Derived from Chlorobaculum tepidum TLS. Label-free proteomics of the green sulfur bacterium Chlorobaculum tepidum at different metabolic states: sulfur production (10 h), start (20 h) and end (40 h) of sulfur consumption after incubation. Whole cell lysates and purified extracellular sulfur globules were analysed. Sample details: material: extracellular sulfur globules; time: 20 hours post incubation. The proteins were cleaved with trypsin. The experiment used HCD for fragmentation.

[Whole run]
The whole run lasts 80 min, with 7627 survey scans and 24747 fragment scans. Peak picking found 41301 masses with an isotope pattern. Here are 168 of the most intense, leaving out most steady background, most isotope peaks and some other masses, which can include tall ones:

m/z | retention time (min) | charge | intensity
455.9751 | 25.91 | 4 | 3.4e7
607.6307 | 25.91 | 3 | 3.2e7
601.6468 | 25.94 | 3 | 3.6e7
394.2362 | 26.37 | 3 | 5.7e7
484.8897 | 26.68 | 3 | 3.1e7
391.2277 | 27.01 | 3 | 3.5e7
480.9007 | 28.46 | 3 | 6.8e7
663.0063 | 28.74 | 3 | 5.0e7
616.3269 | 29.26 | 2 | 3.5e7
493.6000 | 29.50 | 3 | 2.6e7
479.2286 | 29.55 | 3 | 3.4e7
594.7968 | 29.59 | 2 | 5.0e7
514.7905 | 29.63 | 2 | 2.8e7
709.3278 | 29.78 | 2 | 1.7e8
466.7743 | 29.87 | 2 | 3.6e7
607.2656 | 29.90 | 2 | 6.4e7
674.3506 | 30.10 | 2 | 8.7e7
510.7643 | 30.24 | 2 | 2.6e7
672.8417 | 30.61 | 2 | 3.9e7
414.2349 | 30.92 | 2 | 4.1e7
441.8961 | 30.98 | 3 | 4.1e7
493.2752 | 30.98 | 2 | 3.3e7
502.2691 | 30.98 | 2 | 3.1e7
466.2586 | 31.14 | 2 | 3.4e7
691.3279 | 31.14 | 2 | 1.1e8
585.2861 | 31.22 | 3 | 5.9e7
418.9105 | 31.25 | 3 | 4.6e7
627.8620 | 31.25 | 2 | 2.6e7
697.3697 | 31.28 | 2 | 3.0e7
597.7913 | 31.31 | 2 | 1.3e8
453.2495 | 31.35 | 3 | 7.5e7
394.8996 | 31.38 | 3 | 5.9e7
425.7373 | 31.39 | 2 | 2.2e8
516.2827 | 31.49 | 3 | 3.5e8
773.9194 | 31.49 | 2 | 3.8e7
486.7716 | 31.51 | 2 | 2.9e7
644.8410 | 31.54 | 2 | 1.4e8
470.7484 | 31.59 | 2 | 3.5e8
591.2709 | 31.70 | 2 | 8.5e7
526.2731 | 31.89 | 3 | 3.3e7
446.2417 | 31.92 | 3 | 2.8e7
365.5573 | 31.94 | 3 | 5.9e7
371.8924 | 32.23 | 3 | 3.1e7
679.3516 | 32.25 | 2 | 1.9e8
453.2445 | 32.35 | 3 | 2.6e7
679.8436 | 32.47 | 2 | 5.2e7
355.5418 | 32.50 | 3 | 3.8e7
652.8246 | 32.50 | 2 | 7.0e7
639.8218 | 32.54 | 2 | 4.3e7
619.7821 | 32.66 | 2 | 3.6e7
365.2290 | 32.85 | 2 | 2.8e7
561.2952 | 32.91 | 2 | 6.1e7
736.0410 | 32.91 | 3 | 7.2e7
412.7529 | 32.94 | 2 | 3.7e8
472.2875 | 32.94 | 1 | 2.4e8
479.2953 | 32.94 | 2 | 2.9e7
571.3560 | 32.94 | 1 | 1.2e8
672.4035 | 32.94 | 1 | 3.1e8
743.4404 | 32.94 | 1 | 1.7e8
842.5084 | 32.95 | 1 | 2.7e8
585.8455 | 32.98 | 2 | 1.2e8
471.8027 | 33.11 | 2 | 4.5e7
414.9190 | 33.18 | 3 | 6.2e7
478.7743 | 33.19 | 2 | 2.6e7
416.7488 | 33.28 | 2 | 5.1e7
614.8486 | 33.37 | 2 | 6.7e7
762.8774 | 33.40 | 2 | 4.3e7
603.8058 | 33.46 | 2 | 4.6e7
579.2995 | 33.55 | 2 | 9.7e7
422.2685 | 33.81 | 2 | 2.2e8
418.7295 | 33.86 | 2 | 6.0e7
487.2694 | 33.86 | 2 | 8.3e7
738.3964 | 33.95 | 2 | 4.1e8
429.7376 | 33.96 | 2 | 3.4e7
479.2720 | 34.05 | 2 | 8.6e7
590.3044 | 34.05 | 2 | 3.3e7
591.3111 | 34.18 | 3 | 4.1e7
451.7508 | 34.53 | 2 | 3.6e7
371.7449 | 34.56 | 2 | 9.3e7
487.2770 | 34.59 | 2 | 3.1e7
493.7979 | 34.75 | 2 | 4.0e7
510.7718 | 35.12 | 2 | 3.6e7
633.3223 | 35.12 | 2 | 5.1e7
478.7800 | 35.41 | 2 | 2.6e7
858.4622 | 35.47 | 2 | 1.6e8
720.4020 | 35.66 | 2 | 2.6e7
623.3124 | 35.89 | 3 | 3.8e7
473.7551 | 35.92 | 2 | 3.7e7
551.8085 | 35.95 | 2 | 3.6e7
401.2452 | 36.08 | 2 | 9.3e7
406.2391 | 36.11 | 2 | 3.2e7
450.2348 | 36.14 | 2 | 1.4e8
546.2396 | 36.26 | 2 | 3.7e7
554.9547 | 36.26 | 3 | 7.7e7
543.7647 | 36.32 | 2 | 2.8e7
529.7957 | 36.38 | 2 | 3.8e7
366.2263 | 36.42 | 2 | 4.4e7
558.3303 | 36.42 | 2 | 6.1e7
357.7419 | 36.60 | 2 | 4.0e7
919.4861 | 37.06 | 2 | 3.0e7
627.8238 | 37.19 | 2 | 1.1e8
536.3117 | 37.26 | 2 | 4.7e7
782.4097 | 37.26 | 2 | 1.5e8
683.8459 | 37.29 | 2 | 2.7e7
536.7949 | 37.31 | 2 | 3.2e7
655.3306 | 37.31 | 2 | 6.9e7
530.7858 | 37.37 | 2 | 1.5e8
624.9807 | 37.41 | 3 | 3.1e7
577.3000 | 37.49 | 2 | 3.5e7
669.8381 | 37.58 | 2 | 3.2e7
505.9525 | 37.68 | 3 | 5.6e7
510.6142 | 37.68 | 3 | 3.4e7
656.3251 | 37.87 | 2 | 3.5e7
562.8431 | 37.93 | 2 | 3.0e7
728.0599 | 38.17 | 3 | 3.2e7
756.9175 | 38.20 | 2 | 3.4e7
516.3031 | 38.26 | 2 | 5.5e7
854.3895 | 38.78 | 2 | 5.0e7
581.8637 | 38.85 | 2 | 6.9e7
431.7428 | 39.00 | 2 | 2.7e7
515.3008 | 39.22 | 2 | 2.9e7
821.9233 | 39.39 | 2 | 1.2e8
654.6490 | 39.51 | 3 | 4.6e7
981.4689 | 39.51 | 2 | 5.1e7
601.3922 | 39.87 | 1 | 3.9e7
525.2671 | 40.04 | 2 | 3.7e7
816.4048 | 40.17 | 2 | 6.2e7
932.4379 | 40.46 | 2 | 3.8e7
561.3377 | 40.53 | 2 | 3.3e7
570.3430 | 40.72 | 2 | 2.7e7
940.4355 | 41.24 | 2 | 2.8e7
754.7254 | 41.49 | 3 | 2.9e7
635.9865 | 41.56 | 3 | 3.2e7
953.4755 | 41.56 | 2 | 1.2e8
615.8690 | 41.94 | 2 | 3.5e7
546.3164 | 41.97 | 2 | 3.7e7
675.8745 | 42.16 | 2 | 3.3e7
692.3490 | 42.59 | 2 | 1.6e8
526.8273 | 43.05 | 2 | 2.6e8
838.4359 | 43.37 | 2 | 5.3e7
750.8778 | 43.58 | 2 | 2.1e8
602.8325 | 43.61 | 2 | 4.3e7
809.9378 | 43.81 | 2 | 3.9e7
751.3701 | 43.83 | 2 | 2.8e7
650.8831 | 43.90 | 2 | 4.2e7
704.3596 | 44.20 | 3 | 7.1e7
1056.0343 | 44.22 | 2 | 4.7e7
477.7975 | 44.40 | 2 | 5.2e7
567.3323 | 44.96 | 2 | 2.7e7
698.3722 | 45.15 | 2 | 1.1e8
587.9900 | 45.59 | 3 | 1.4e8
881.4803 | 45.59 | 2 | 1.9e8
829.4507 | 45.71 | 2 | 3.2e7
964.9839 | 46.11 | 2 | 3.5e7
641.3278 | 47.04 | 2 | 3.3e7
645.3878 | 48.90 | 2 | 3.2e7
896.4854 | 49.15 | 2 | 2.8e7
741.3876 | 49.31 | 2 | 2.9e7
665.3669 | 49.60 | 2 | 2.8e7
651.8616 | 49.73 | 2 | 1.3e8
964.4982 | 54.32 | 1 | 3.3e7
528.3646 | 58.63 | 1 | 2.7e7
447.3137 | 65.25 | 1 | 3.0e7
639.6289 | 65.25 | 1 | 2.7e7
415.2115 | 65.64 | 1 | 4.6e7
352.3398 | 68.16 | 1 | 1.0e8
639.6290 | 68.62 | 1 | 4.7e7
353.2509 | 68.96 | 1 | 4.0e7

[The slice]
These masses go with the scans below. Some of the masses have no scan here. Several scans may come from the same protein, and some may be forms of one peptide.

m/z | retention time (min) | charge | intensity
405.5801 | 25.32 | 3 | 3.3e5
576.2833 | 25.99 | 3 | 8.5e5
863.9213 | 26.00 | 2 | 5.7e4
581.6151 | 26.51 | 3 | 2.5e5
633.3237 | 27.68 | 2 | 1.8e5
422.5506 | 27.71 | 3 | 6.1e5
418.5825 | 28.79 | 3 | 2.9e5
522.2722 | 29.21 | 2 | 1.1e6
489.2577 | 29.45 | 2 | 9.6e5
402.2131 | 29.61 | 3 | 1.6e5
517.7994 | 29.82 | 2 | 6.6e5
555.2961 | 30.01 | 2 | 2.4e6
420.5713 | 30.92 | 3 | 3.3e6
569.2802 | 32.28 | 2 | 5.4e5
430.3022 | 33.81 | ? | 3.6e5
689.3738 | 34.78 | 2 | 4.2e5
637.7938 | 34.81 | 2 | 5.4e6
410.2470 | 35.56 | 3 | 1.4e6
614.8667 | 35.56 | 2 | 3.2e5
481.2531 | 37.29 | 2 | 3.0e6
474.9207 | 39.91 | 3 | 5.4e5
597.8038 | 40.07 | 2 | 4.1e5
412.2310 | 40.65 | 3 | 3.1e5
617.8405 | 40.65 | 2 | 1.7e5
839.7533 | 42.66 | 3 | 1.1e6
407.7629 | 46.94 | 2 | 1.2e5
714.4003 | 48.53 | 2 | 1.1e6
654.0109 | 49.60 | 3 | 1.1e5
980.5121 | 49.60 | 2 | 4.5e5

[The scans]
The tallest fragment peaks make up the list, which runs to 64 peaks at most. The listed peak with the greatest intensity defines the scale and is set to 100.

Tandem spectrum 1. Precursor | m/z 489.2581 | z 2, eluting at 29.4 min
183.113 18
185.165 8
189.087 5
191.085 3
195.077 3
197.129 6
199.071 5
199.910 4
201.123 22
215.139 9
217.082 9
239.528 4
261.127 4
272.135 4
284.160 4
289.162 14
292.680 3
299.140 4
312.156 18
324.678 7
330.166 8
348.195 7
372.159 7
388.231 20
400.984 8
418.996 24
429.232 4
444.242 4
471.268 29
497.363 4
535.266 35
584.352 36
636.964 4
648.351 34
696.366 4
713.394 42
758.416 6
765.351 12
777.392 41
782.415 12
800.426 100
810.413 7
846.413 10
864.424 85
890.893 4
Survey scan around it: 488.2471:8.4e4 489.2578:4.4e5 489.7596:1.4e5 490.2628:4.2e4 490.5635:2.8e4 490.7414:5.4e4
Peptide: ISEIM(ox)VNR
Match confidence: secure, 99%
Protein: GTP pyrophosphokinase (relA, Q8KC80)
Assigned peaks: 289.16 -> y(2) +NR | 388.23 -> y(3) +V | 535.27 -> y(4) +M(ox) | 648.35 -> y(5) +I | 324.68 -> y(5)++ | 777.39 -> y(6) +E | 864.42 -> y(7) +S | 201.12 -> b(2) +IS | 330.17 -> b(3) +E | 272.14 -> y(2)-NH3 | 471.27 -> y(4)-CH4SO | 584.35 -> y(5)-CH4SO | 292.68 -> y(5)-CH4SO++ | 713.39 -> y(6)-CH4SO | 800.43 -> y(7)-CH4SO | 846.41 -> y(7)-H2O | 183.11 -> b(2)-H2O | 312.16 -> b(3)-H2O | 189.09 -> SE-CO internal | 199.07 -> SE-H2O internal | 217.08 -> SE internal | 261.13 -> IM(ox) internal

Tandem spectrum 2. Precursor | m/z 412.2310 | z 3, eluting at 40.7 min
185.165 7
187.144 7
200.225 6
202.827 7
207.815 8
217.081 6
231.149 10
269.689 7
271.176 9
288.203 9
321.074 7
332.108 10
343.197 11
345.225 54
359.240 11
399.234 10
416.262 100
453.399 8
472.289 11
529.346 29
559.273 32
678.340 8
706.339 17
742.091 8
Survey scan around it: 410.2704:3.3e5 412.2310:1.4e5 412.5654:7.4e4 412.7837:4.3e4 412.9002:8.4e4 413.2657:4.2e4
Peptide: KVDTDFLAGIR
Match confidence: secure, 99%
Protein: GTP pyrophosphokinase (relA, Q8KC80)
Assigned peaks: 288.20 -> y(2) +IR | 345.23 -> y(3) +G | 416.26 -> y(4) +A | 529.35 -> y(5) +L | 343.20 -> b(3) +KVD | 559.27 -> b(5) +TD | 706.34 -> b(6) +F | 271.18 -> y(2)-NH3 | 399.23 -> y(4)-NH3 | 217.08 -> DT internal | 332.11 -> DTD internal

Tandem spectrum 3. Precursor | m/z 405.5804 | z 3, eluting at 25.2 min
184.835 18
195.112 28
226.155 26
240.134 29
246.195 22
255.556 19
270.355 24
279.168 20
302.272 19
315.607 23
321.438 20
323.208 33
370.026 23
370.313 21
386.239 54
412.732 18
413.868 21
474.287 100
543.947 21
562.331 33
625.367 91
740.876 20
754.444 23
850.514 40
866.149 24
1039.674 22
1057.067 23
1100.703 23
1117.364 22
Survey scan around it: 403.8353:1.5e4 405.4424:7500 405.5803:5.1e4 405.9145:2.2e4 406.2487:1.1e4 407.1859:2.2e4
Peptide: AVPPPKPAAPAAK
Match confidence: probable, 90%
Protein: Photosystem P840 reaction center iron-sulfur protein (pscB, Q8KAY1)
Assigned peaks: 386.24 -> y(4) | 625.37 -> y(7) +PAA | 850.51 -> y(9) +PK | 474.29 -> y(10)++ +P | 240.13 -> PAA internal | 323.21 -> PPK internal | 562.33 -> PPKPAA internal

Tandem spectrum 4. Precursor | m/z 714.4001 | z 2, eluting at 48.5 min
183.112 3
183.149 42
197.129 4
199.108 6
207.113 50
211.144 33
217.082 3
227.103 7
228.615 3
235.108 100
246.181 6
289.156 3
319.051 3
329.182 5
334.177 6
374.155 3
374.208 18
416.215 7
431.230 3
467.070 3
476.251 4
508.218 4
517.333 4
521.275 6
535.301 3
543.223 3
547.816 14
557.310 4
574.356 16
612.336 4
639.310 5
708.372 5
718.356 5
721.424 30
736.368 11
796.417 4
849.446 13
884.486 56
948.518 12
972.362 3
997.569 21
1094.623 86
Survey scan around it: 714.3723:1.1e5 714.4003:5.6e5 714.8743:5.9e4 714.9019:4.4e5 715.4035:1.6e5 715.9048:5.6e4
Peptide: YAVPLYFGSALVK
Match confidence: secure, 99%
Protein: ABC-type export system, membrane protein (CT0551, Q8KEY1)
Assigned peaks: 246.18 -> y(2) +VK | 517.33 -> y(5) +SAL | 574.36 -> y(6) +G | 721.42 -> y(7) +F | 884.49 -> y(8) +Y | 997.57 -> y(9) +L | 1094.62 -> y(10) +P | 547.82 -> y(10)++ | 235.11 -> b(2) +YA | 334.18 -> b(3) +V | 431.23 -> b(4) +P | 207.11 -> a(2) | 183.15 -> PL-CO internal | 197.13 -> VP internal | 211.14 -> PL internal | 329.18 -> GSAL internal | 374.21 -> PLY internal | 521.28 -> PLYF internal

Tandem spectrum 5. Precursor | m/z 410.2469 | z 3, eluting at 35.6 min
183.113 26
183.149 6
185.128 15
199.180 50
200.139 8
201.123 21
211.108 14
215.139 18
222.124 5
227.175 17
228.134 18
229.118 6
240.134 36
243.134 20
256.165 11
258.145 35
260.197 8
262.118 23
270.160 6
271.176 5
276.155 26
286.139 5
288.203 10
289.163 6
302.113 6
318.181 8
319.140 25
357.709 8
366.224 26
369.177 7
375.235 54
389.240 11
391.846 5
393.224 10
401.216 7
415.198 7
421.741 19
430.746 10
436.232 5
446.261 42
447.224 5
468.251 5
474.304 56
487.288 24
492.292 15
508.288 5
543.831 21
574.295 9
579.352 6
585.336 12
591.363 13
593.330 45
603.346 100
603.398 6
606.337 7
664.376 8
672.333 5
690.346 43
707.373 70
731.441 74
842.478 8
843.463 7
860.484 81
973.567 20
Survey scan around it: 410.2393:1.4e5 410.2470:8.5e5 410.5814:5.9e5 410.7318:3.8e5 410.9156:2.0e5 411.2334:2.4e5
Peptide: AALLEKEVSIR
Match confidence: secure, 99%
Protein: GatB/Yqey family protein (CT0607, Q8KES5)
Assigned peaks: 288.20 -> y(2) +IR | 375.24 -> y(3) +S | 474.30 -> y(4) +V | 603.35 -> y(5) +E | 731.44 -> y(6) +K | 366.22 -> y(6)++ | 860.48 -> y(7) +E | 430.75 -> y(7)++ | 973.57 -> y(8) +L | 487.29 -> y(8)++ | 543.83 -> y(9)++ +L | 579.35 -> y(10)++ +A | 256.17 -> b(3) +AAL | 271.18 -> y(2)-NH3 | 585.34 -> y(5)-H2O | 357.71 -> y(6)-NH3++ | 842.48 -> y(7)-H2O | 843.46 -> y(7)-NH3 | 421.74 -> y(7)-H2O++ | 183.11 -> SI-H2O internal | 185.13 -> AL internal | 199.18 -> LL-CO internal | 201.12 -> SI internal | 211.11 -> EV-H2O internal | 215.14 -> LE-CO internal | 227.18 -> LL internal | 229.12 -> EV internal | 240.13 -> EK-H2O internal | 243.13 -> LE internal | 258.15 -> EK internal

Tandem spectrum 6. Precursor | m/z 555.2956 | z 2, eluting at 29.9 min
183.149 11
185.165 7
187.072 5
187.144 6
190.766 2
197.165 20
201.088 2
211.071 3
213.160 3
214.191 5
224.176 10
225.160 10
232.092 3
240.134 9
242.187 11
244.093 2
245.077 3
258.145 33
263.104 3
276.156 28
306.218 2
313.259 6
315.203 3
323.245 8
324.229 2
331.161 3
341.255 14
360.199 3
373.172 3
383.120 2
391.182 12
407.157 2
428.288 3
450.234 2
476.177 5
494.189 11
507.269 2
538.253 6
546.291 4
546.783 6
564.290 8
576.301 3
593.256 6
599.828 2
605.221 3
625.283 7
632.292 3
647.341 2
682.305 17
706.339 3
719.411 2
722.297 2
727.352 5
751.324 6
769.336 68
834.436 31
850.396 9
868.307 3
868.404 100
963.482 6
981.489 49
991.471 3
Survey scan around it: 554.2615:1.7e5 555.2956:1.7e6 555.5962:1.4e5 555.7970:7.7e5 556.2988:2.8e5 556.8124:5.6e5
Peptide: KLVSGSFDEK
Match confidence: secure, 99%
Protein: WD-repeat family protein (CT1986, Q8KB12)
Assigned peaks: 276.16 -> y(2) +EK | 391.18 -> y(3) +D | 538.25 -> y(4) +F | 625.28 -> y(5) +S | 682.31 -> y(6) +G | 769.34 -> y(7) +S | 868.40 -> y(8) +V | 981.49 -> y(9) +L | 242.19 -> b(2) +KL | 341.26 -> b(3) +V | 428.29 -> b(4) +S | 719.41 -> b(7) +GSF | 834.44 -> b(8) +D | 963.48 -> b(9) +E | 258.15 -> y(2)-H2O | 373.17 -> y(3)-H2O | 751.32 -> y(7)-H2O | 850.40 -> y(8)-H2O | 224.18 -> b(2)-H2O | 225.16 -> b(2)-NH3 | 323.25 -> b(3)-H2O | 324.23 -> b(3)-NH3 | 214.19 -> a(2) | 313.26 -> a(3) | 546.29 -> prec-H2O++ | 546.78 -> prec-NH3++ | 185.17 -> LV-CO internal | 213.16 -> LV internal | 232.09 -> SGS internal | 245.08 -> DE internal | 263.10 -> FD internal | 331.16 -> VSGS internal | 407.16 -> GSFD internal

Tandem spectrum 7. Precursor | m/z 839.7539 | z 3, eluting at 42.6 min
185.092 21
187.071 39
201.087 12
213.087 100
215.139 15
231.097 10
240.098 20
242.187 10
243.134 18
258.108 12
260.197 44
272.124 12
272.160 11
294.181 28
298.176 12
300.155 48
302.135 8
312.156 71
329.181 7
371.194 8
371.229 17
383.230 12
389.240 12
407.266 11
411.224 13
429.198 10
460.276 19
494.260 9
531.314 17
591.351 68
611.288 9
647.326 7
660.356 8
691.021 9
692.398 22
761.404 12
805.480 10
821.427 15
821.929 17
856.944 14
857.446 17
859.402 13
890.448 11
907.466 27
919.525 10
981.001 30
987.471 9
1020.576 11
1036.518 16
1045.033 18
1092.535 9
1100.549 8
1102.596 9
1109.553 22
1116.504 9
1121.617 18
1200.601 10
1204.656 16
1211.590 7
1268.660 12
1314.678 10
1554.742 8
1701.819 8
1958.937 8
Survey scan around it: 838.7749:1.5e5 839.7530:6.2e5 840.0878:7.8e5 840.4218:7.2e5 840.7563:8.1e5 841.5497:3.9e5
Peptide: DAIEQFTAGNRPDLVETEAAELK
Match confidence: secure, 99%
Protein: GatB/Yqey family protein (CT0607, Q8KES5)
Assigned peaks: 260.20 -> y(2) +LK | 389.24 -> y(3) +E | 460.28 -> y(4) +A | 531.31 -> y(5) +A | 660.36 -> y(6) +E | 761.40 -> y(7) +T | 890.45 -> y(8) +E | 1102.60 -> y(10) +LV | 1314.68 -> y(12) +PD | 821.43 -> y(15)++ +GNR | 856.94 -> y(16)++ +A | 907.47 -> y(17)++ +T | 981.00 -> y(18)++ +F | 1045.03 -> y(19)++ +Q | 1109.55 -> y(20)++ +E | 187.07 -> b(2) +DA | 300.16 -> b(3) +I | 429.20 -> b(4) +E | 242.19 -> y(2)-H2O | 371.23 -> y(3)-H2O | 1200.60 -> y(11)-NH3 | 1036.52 -> y(19)-NH3++ | 1100.55 -> y(20)-H2O++ | 272.16 -> a(3) | 272.12 -> EAA internal | 302.14 -> TEA internal | 371.19 -> IEQ internal | 821.93 -> y(15)++ M+1 | 857.45 -> y(16)++ M+1

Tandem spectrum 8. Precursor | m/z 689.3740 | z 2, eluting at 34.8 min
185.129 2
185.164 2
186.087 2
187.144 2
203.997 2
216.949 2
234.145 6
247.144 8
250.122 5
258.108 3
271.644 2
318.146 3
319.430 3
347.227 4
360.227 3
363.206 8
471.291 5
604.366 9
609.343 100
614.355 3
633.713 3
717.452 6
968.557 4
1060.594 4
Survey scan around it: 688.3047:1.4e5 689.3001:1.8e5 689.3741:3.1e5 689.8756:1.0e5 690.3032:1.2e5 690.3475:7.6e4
Peptide: IGM(ox)TNQITGVISK
Match confidence: probable, 90%
Protein: GTP pyrophosphokinase (relA, Q8KC80)
Assigned peaks: 234.15 -> y(2) +SK | 347.23 -> y(3) +I | 604.37 -> y(6) +TGV | 717.45 -> y(7) +I | 1060.59 -> y(10) +TNQ | 318.15 -> b(3) +IGM(ox)

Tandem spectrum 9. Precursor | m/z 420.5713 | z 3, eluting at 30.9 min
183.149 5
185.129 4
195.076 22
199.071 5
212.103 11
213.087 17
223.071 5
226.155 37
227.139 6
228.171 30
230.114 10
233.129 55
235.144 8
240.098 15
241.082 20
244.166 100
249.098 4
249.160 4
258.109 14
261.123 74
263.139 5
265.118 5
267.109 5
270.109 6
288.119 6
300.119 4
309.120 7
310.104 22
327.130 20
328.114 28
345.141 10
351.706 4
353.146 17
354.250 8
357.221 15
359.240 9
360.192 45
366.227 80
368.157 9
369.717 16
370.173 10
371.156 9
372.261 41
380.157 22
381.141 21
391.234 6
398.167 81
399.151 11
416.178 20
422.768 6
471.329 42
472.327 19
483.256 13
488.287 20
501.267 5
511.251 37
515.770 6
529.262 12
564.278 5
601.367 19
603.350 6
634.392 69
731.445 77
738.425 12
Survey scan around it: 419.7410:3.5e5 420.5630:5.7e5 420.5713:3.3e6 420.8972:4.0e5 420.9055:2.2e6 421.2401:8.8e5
Peptide: QESALPYVKPK
Match confidence: secure, 99%
Protein: Photosystem P840 reaction center iron-sulfur protein (pscB, Q8KAY1)
Assigned peaks: 244.17 -> y(2) +PK | 372.26 -> y(3) +K | 471.33 -> y(4) +V | 634.39 -> y(5) +Y | 731.45 -> y(6) +P | 366.23 -> y(6)++ | 422.77 -> y(7)++ +L | 258.11 -> b(2) +QE | 345.14 -> b(3) +S | 416.18 -> b(4) +A | 529.26 -> b(5) +L | 226.16 -> y(2)-H2O | 227.14 -> y(2)-NH3 | 354.25 -> y(3)-H2O | 240.10 -> b(2)-H2O | 241.08 -> b(2)-NH3 | 327.13 -> b(3)-H2O | 328.11 -> b(3)-NH3 | 398.17 -> b(4)-H2O | 399.15 -> b(4)-NH3 | 511.25 -> b(5)-H2O | 230.11 -> a(2) | 501.27 -> a(5) | 185.13 -> AL internal | 228.17 -> VK internal | 233.13 -> PY-CO internal | 235.14 -> YV-CO internal | 261.12 -> PY internal | 263.14 -> YV internal | 270.11 -> ESA-H2O internal | 288.12 -> ESA internal | 360.19 -> PYV internal | 391.23 -> YVK internal | 488.29 -> PYVK internal
Further peaks fit a co-eluting peptide: TKYEHELALR/3 at m/z 420.56, with 359.24 -> y(3) | 472.33 -> y(4) | 601.37 -> y(5) | 738.43 -> y(6)

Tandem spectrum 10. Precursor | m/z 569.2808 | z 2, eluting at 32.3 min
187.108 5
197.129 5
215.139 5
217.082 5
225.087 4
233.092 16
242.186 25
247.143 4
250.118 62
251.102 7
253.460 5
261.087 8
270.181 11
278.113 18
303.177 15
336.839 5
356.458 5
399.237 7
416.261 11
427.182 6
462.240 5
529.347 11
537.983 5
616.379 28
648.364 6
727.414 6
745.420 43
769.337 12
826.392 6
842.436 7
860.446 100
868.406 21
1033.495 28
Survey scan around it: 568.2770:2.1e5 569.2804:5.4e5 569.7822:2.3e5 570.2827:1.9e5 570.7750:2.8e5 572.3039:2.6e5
Peptide: NYDESLIQR
Match confidence: secure, 99%
Protein: GTP pyrophosphokinase (relA, Q8KC80)
Assigned peaks: 303.18 -> y(2) +QR | 416.26 -> y(3) +I | 529.35 -> y(4) +L | 616.38 -> y(5) +S | 745.42 -> y(6) +E | 860.45 -> y(7) +D | 278.11 -> b(2) +NY | 399.24 -> y(3)-NH3 | 727.41 -> y(6)-H2O | 842.44 -> y(7)-H2O | 261.09 -> b(2)-NH3 | 250.12 -> a(2) | 217.08 -> ES internal

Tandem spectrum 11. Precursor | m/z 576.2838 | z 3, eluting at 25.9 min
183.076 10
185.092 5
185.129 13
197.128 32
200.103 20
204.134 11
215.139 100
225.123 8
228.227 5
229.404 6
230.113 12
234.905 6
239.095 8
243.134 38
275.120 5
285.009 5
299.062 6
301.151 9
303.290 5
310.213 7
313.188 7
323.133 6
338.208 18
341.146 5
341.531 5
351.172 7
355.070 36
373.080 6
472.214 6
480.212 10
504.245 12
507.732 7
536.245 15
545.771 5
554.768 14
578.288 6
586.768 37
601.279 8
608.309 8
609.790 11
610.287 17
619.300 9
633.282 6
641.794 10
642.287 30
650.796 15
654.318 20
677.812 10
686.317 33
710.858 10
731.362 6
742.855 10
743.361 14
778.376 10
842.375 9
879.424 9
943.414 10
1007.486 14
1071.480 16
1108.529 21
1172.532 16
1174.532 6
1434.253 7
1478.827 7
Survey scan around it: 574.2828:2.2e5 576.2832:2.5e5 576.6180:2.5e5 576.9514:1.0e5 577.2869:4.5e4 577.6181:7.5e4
Peptide: EIIAQTGATSM(ox)KEM(ox)GK
Match confidence: secure, 99%
Protein: GatB/Yqey family protein (CT0607, Q8KES5)
Assigned peaks: 204.13 -> y(2) +GK | 351.17 -> y(3) +M(ox) | 480.21 -> y(4) +E | 608.31 -> y(5) +K | 842.38 -> y(7) +SM(ox) | 943.41 -> y(8) +T | 472.21 -> y(8)++ | 507.73 -> y(9)++ +A | 1071.48 -> y(10) +G | 536.25 -> y(10)++ | 1172.53 -> y(11) +T | 586.77 -> y(11)++ | 650.80 -> y(12)++ +Q | 686.32 -> y(13)++ +A | 742.86 -> y(14)++ +I | 243.13 -> b(2) +EI | 778.38 -> y(7)-CH4SO | 879.42 -> y(8)-CH4SO | 1007.49 -> y(10)-CH4SO | 504.25 -> y(10)-CH4SO++ | 1108.53 -> y(11)-CH4SO | 554.77 -> y(11)-CH4SO++ | 641.79 -> y(12)-H2O++ | 642.29 -> y(12)-NH3++ | 654.32 -> y(13)-CH4SO++ | 710.86 -> y(14)-CH4SO++ | 225.12 -> b(2)-H2O | 338.21 -> b(3)-H2O | 215.14 -> a(2) | 185.13 -> IA internal | 200.10 -> AQ internal | 230.11 -> QT internal | 301.15 -> AQT internal | 313.19 -> IAQ internal | 743.36 -> y(14)++ M+1

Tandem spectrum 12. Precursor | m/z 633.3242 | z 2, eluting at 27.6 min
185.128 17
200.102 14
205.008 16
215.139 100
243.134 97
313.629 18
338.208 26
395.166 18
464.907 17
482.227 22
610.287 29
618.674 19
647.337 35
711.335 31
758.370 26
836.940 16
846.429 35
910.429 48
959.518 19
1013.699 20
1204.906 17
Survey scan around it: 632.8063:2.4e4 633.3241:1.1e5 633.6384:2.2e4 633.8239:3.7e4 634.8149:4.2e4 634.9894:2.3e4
Against scan 11, this peptide measures about 461.20 Da lighter. Shared peaks include scan 11's b(2). Shifted by that mass: that scan's y(8) to 482.23 (y(4) here), y(10) to 610.29 (y(6) here), y(11) to 711.34 (y(7) here).
Peptide: EIIAQTGATSM(ox)K
Match confidence: probable, 90%
Protein: GatB/Yqey family protein (CT0607, Q8KES5)
Assigned peaks: 482.23 -> y(4) | 610.29 -> y(6) +GA | 711.34 -> y(7) +T | 910.43 -> y(9) +AQ | 243.13 -> b(2) +EI | 647.34 -> y(7)-CH4SO | 846.43 -> y(9)-CH4SO | 959.52 -> y(10)-CH4SO | 338.21 -> b(3)-H2O | 215.14 -> a(2) | 185.13 -> IA internal | 200.10 -> AQ internal

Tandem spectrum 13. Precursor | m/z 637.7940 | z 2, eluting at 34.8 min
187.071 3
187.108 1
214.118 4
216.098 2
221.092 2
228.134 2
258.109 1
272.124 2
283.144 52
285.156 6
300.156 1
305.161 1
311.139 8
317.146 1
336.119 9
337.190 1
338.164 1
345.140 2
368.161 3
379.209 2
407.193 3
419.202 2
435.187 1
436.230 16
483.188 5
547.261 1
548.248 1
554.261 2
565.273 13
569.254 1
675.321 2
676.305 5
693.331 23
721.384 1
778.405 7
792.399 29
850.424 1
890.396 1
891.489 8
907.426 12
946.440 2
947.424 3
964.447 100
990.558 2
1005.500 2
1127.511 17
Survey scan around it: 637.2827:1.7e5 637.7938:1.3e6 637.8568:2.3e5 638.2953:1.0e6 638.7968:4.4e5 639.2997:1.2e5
Peptide: FYGDVQEGGFR
Match confidence: secure, 99%
Protein: Photosystem P840 reaction center iron-sulfur protein (pscB, Q8KAY1)
Assigned peaks: 379.21 -> y(3) +GFR | 436.23 -> y(4) +G | 565.27 -> y(5) +E | 693.33 -> y(6) +Q | 792.40 -> y(7) +V | 907.43 -> y(8) +D | 964.45 -> y(9) +G | 1127.51 -> y(10) +Y | 311.14 -> b(2) +FY | 368.16 -> b(3) +G | 483.19 -> b(4) +D | 305.16 -> y(2)-NH3 | 419.20 -> y(4)-NH3 | 547.26 -> y(5)-H2O | 548.25 -> y(5)-NH3 | 675.32 -> y(6)-H2O | 676.31 -> y(6)-NH3 | 338.16 -> y(6)-H2O++ | 890.40 -> y(8)-NH3 | 946.44 -> y(9)-H2O | 947.42 -> y(9)-NH3 | 187.07 -> EG internal | 221.09 -> YG internal | 228.13 -> VQ internal | 258.11 -> QE internal | 272.12 -> GDV internal | 336.12 -> YGD internal | 435.19 -> YGDV internal

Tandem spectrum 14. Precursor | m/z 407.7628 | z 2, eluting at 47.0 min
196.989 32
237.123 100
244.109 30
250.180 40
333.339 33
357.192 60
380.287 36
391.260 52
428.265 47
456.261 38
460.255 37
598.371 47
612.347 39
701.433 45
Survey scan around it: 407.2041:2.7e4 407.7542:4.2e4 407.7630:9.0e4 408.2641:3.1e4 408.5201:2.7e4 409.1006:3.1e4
Peptide: IKLWGVV
Match confidence: probable, 95%
Protein: WD-repeat family protein (CT1986, Q8KB12)
Assigned peaks: 460.26 -> y(4) | 701.43 -> y(6) +KL | 598.37 -> b(5) | 357.19 -> LWG internal | 428.27 -> KLW internal | 456.26 -> LWGV internal

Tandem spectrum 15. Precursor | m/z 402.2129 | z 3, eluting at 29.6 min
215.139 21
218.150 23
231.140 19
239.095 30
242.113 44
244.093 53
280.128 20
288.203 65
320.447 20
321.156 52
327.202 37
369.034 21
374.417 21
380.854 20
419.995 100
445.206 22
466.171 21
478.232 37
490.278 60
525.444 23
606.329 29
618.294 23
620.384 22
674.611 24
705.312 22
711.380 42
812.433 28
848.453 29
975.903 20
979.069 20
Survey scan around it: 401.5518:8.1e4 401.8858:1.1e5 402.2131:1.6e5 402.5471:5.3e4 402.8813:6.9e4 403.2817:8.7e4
Peptide: IDQELKEAMK
Match confidence: probable, 90%
Protein: GatB/Yqey family protein (CT0607, Q8KES5)
Assigned peaks: 478.23 -> y(4) | 606.33 -> y(5) +K | 848.45 -> y(7) +EL

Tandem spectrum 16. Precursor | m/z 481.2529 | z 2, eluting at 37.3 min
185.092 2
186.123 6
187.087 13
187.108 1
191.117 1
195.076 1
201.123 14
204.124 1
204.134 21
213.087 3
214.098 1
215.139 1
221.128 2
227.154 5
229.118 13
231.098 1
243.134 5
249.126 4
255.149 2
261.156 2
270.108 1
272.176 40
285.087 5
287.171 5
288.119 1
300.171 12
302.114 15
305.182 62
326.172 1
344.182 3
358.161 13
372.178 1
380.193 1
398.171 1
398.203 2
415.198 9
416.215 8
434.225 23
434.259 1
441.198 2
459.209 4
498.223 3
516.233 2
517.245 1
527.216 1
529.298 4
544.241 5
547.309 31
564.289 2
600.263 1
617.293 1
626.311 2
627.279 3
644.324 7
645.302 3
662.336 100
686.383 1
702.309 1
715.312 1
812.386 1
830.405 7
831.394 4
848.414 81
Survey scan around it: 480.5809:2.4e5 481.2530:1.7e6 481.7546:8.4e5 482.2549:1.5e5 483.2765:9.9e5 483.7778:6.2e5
Peptide: IWDLETGK
Match confidence: secure, 99%
Protein: WD-repeat family protein (CT1986, Q8KB12)
Assigned peaks: 204.13 -> y(2) +GK | 305.18 -> y(3) +T | 434.23 -> y(4) +E | 547.31 -> y(5) +L | 662.34 -> y(6) +D | 848.41 -> y(7) +W | 300.17 -> b(2) +IW | 415.20 -> b(3) +D | 186.12 -> y(2)-H2O | 187.11 -> y(2)-NH3 | 287.17 -> y(3)-H2O | 416.22 -> y(4)-H2O | 529.30 -> y(5)-H2O | 644.32 -> y(6)-H2O | 830.41 -> y(7)-H2O | 831.39 -> y(7)-NH3 | 272.18 -> a(2) | 201.12 -> DL-CO internal | 213.09 -> ET-H2O internal | 215.14 -> LE-CO internal | 229.12 -> DL internal | 231.10 -> ET internal | 243.13 -> LE internal | 270.11 -> ETG-H2O internal | 288.12 -> ETG internal | 302.11 -> WD internal | 326.17 -> LET-H2O internal | 344.18 -> LET internal | 358.16 -> DLE internal | 459.21 -> DLET internal | 544.24 -> WDLE internal

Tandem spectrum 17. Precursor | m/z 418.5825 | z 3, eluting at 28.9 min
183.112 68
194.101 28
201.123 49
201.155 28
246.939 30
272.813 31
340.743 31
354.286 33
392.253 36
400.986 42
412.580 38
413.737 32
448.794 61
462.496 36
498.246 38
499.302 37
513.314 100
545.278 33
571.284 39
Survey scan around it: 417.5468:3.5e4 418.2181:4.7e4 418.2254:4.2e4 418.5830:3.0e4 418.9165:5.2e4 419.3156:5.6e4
Peptide: EVELKRPQVR
Match confidence: probable, 90%
Protein: WD-repeat family protein (CT1986, Q8KB12)
Assigned peaks: 499.30 -> y(4) | 392.25 -> y(6)++ +KR | 448.79 -> y(7)++ +L | 513.31 -> y(8)++ +E | 201.12 -> a(2) | 412.58 -> prec-H2O+++

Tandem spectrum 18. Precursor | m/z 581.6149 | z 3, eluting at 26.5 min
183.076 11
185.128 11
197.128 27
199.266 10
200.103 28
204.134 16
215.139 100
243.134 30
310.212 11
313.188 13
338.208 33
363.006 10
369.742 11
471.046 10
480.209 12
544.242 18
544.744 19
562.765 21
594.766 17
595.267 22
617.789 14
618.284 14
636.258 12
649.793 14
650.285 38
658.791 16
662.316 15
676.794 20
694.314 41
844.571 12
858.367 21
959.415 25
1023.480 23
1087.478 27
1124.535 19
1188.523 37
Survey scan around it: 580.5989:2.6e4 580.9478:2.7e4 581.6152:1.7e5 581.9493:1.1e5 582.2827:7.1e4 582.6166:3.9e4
Compared with scan 11, the neutral mass is about 15.99 Da heavier. The peaks in common include that scan's b(2), y(2) and y(4). Shifted by that mass, divided by the ion's charge: scan 11's y(7) to 858.37, y(8) to 959.42, y(10) to 1087.48, y(10)++ to 544.24, y(11) to 1188.52.
Peptide: EIIAQTGATSM(diox)KEM(ox)GK
Match confidence: probable, 85%
Protein: GatB/Yqey family protein (CT0607, Q8KES5)
Assigned peaks: 204.13 -> y(2) +GK | 480.21 -> y(4) +EM(ox) | 858.37 -> y(7) +SM(diox)K | 959.42 -> y(8) +T | 1087.48 -> y(10) +GA | 544.24 -> y(10)++ | 1188.52 -> y(11) +T | 594.77 -> y(11)++ | 658.79 -> y(12)++ +Q | 694.31 -> y(13)++ +A | 243.13 -> b(2) +EI | 1023.48 -> y(10)-CH4SO | 562.77 -> y(11)-CH4SO++ | 649.79 -> y(12)-H2O++ | 650.29 -> y(12)-NH3++ | 662.32 -> y(13)-CH4SO++ | 338.21 -> b(3)-H2O | 215.14 -> a(2) | 185.13 -> IA internal | 200.10 -> AQ internal | 313.19 -> IAQ internal | 544.74 -> y(10)++ M+1 | 595.27 -> y(11)++ M+1

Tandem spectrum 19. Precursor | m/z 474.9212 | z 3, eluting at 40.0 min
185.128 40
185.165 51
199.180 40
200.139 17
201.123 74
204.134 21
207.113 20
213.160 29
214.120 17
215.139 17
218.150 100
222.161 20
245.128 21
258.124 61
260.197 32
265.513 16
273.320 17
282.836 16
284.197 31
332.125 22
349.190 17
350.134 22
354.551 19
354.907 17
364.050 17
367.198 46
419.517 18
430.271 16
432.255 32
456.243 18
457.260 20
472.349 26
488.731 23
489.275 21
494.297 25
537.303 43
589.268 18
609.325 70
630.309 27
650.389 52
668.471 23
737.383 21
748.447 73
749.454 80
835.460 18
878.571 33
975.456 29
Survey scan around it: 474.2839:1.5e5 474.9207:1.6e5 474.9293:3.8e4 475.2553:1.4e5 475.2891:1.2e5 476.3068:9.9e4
Peptide: ISKDDAALDSFLK
Match confidence: probable, 85%
Protein: GTP pyrophosphokinase (relA, Q8KC80)
Assigned peaks: 260.20 -> y(2) +LK | 204.13 -> y(3)++ +F | 494.30 -> y(4) +S | 609.33 -> y(5) +D | 201.12 -> b(2) +IS | 630.31 -> b(6)

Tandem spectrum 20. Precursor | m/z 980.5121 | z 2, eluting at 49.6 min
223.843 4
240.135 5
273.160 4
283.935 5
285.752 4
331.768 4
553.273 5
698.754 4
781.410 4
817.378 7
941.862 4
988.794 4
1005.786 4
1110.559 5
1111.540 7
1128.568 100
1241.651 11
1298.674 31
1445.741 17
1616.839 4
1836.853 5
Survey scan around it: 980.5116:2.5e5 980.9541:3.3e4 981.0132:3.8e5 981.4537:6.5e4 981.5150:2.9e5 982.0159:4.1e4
Peptide: VASSGLFGIPTLYTTYNR
Match confidence: probable, 90%
Protein: ABC-type export system, membrane protein (CT0551, Q8KEY1)
Assigned peaks: 553.27 -> y(4) | 817.38 -> y(6) +YT | 1128.57 -> y(9) +PTL | 1241.65 -> y(10) +I | 1298.67 -> y(11) +G | 1445.74 -> y(12) +F | 1110.56 -> y(9)-H2O | 1111.54 -> y(9)-NH3 | 240.14 -> b(3)-H2O

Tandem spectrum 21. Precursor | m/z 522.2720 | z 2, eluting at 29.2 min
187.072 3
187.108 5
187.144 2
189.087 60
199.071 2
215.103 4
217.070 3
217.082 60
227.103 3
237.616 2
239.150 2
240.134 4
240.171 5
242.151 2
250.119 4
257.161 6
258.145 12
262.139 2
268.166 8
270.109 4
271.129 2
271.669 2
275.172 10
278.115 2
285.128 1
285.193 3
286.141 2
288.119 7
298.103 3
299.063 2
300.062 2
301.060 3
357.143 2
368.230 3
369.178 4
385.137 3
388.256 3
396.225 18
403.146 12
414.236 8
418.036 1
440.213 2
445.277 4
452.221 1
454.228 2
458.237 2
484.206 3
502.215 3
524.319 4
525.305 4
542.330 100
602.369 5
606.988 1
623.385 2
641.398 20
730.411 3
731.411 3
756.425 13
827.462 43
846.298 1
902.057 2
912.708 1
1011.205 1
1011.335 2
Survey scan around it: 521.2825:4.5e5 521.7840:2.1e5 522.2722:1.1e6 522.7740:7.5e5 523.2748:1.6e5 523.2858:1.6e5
Peptide: SEADVPGIQK
Match confidence: secure, 99%
Protein: ABC-type export system, membrane protein (CT0551, Q8KEY1)
Assigned peaks: 275.17 -> y(2) +QK | 388.26 -> y(3) +I | 445.28 -> y(4) +G | 542.33 -> y(5) +P | 271.67 -> y(5)++ | 641.40 -> y(6) +V | 756.43 -> y(7) +D | 827.46 -> y(8) +A | 414.24 -> y(8)++ | 217.08 -> b(2) +SE | 288.12 -> b(3) +A | 403.15 -> b(4) +D | 502.22 -> b(5) +V | 257.16 -> y(2)-H2O | 258.15 -> y(2)-NH3 | 525.31 -> y(5)-NH3 | 199.07 -> b(2)-H2O | 270.11 -> b(3)-H2O | 385.14 -> b(4)-H2O | 484.21 -> b(5)-H2O | 189.09 -> a(2) | 187.07 -> AD internal | 187.11 -> DV-CO internal | 215.10 -> DV internal | 242.15 -> IQ internal | 268.17 -> PGI internal | 286.14 -> ADV internal | 369.18 -> DVPG internal | 396.23 -> PGIQ internal

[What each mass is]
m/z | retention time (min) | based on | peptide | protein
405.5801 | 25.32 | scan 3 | AVPPPKPAAPAAK | pscB
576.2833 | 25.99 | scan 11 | EIIAQTGATSM(ox)KEM(ox)GK | GatB/Yqey family protein (Q8KES5)
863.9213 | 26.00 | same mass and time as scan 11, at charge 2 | EIIAQTGATSM(ox)KEM(ox)GK | GatB/Yqey family protein (Q8KES5)
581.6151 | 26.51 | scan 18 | EIIAQTGATSM(diox)KEM(ox)GK | GatB/Yqey family protein (Q8KES5)
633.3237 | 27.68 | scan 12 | EIIAQTGATSM(ox)K | GatB/Yqey family protein (Q8KES5)
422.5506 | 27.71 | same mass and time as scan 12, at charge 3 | EIIAQTGATSM(ox)K | GatB/Yqey family protein (Q8KES5)
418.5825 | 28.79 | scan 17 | EVELKRPQVR | WD-repeat family protein (Q8KB12)
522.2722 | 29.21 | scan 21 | SEADVPGIQK | ABC-type export system, membrane protein (Q8KEY1)
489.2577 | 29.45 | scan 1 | ISEIM(ox)VNR | relA
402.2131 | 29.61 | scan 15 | IDQELKEAMK | GatB/Yqey family protein (Q8KES5)
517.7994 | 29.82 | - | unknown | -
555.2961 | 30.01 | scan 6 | KLVSGSFDEK | WD-repeat family protein (Q8KB12)
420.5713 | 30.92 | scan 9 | QESALPYVKPK | pscB
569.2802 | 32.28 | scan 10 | NYDESLIQR | relA
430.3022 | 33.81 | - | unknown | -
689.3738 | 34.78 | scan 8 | IGM(ox)TNQITGVISK | relA
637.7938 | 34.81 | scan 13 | FYGDVQEGGFR | pscB
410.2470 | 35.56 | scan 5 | AALLEKEVSIR | GatB/Yqey family protein (Q8KES5)
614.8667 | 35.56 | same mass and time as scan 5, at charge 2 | AALLEKEVSIR | GatB/Yqey family protein (Q8KES5)
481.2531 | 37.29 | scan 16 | IWDLETGK | WD-repeat family protein (Q8KB12)
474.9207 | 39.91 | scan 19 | ISKDDAALDSFLK | relA
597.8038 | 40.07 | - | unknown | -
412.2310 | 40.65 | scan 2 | KVDTDFLAGIR | relA
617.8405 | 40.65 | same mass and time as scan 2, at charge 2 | KVDTDFLAGIR | relA
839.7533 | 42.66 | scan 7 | DAIEQFTAGNRPDLVETEAAELK | GatB/Yqey family protein (Q8KES5)
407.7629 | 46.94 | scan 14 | IKLWGVV | WD-repeat family protein (Q8KB12)
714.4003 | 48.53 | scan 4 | YAVPLYFGSALVK | ABC-type export system, membrane protein (Q8KEY1)
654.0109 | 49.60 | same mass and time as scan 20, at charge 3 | VASSGLFGIPTLYTTYNR | ABC-type export system, membrane protein (Q8KEY1)
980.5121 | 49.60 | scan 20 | VASSGLFGIPTLYTTYNR | ABC-type export system, membrane protein (Q8KEY1)

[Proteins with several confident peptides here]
- Scans 1, 2, 8, 10 and 19: 5 peptides of GTP pyrophosphokinase (relA, Q8KC80). These scans cover residues 26-34, 113-120, 356-368, 650-660 and 667-679 of its 731 residues.
- Scans 3, 9 and 13: 3 peptides of Photosystem P840 reaction center iron-sulfur protein (pscB, Q8KAY1). These scans cover residues 77-100 and 161-171 of its 231 residues.
- Scans 4, 20 and 21: 3 peptides of ABC-type export system, membrane protein (CT0551, Q8KEY1). These scans cover residues 96-108, 182-199 and 220-229 of its 384 residues.
- Scans 5, 7, 11, 12, 15 and 18: 5 peptides of GatB/Yqey family protein (CT0607, Q8KES5). These scans cover residues 7-16, 31-41, 66-88 and 109-124 of its 152 residues.
- Scans 6, 14, 16 and 17: 4 peptides of WD-repeat family protein (CT1986, Q8KB12). These scans cover residues 25-34, 61-70, 199-206 and 323-329 of its 329 residues.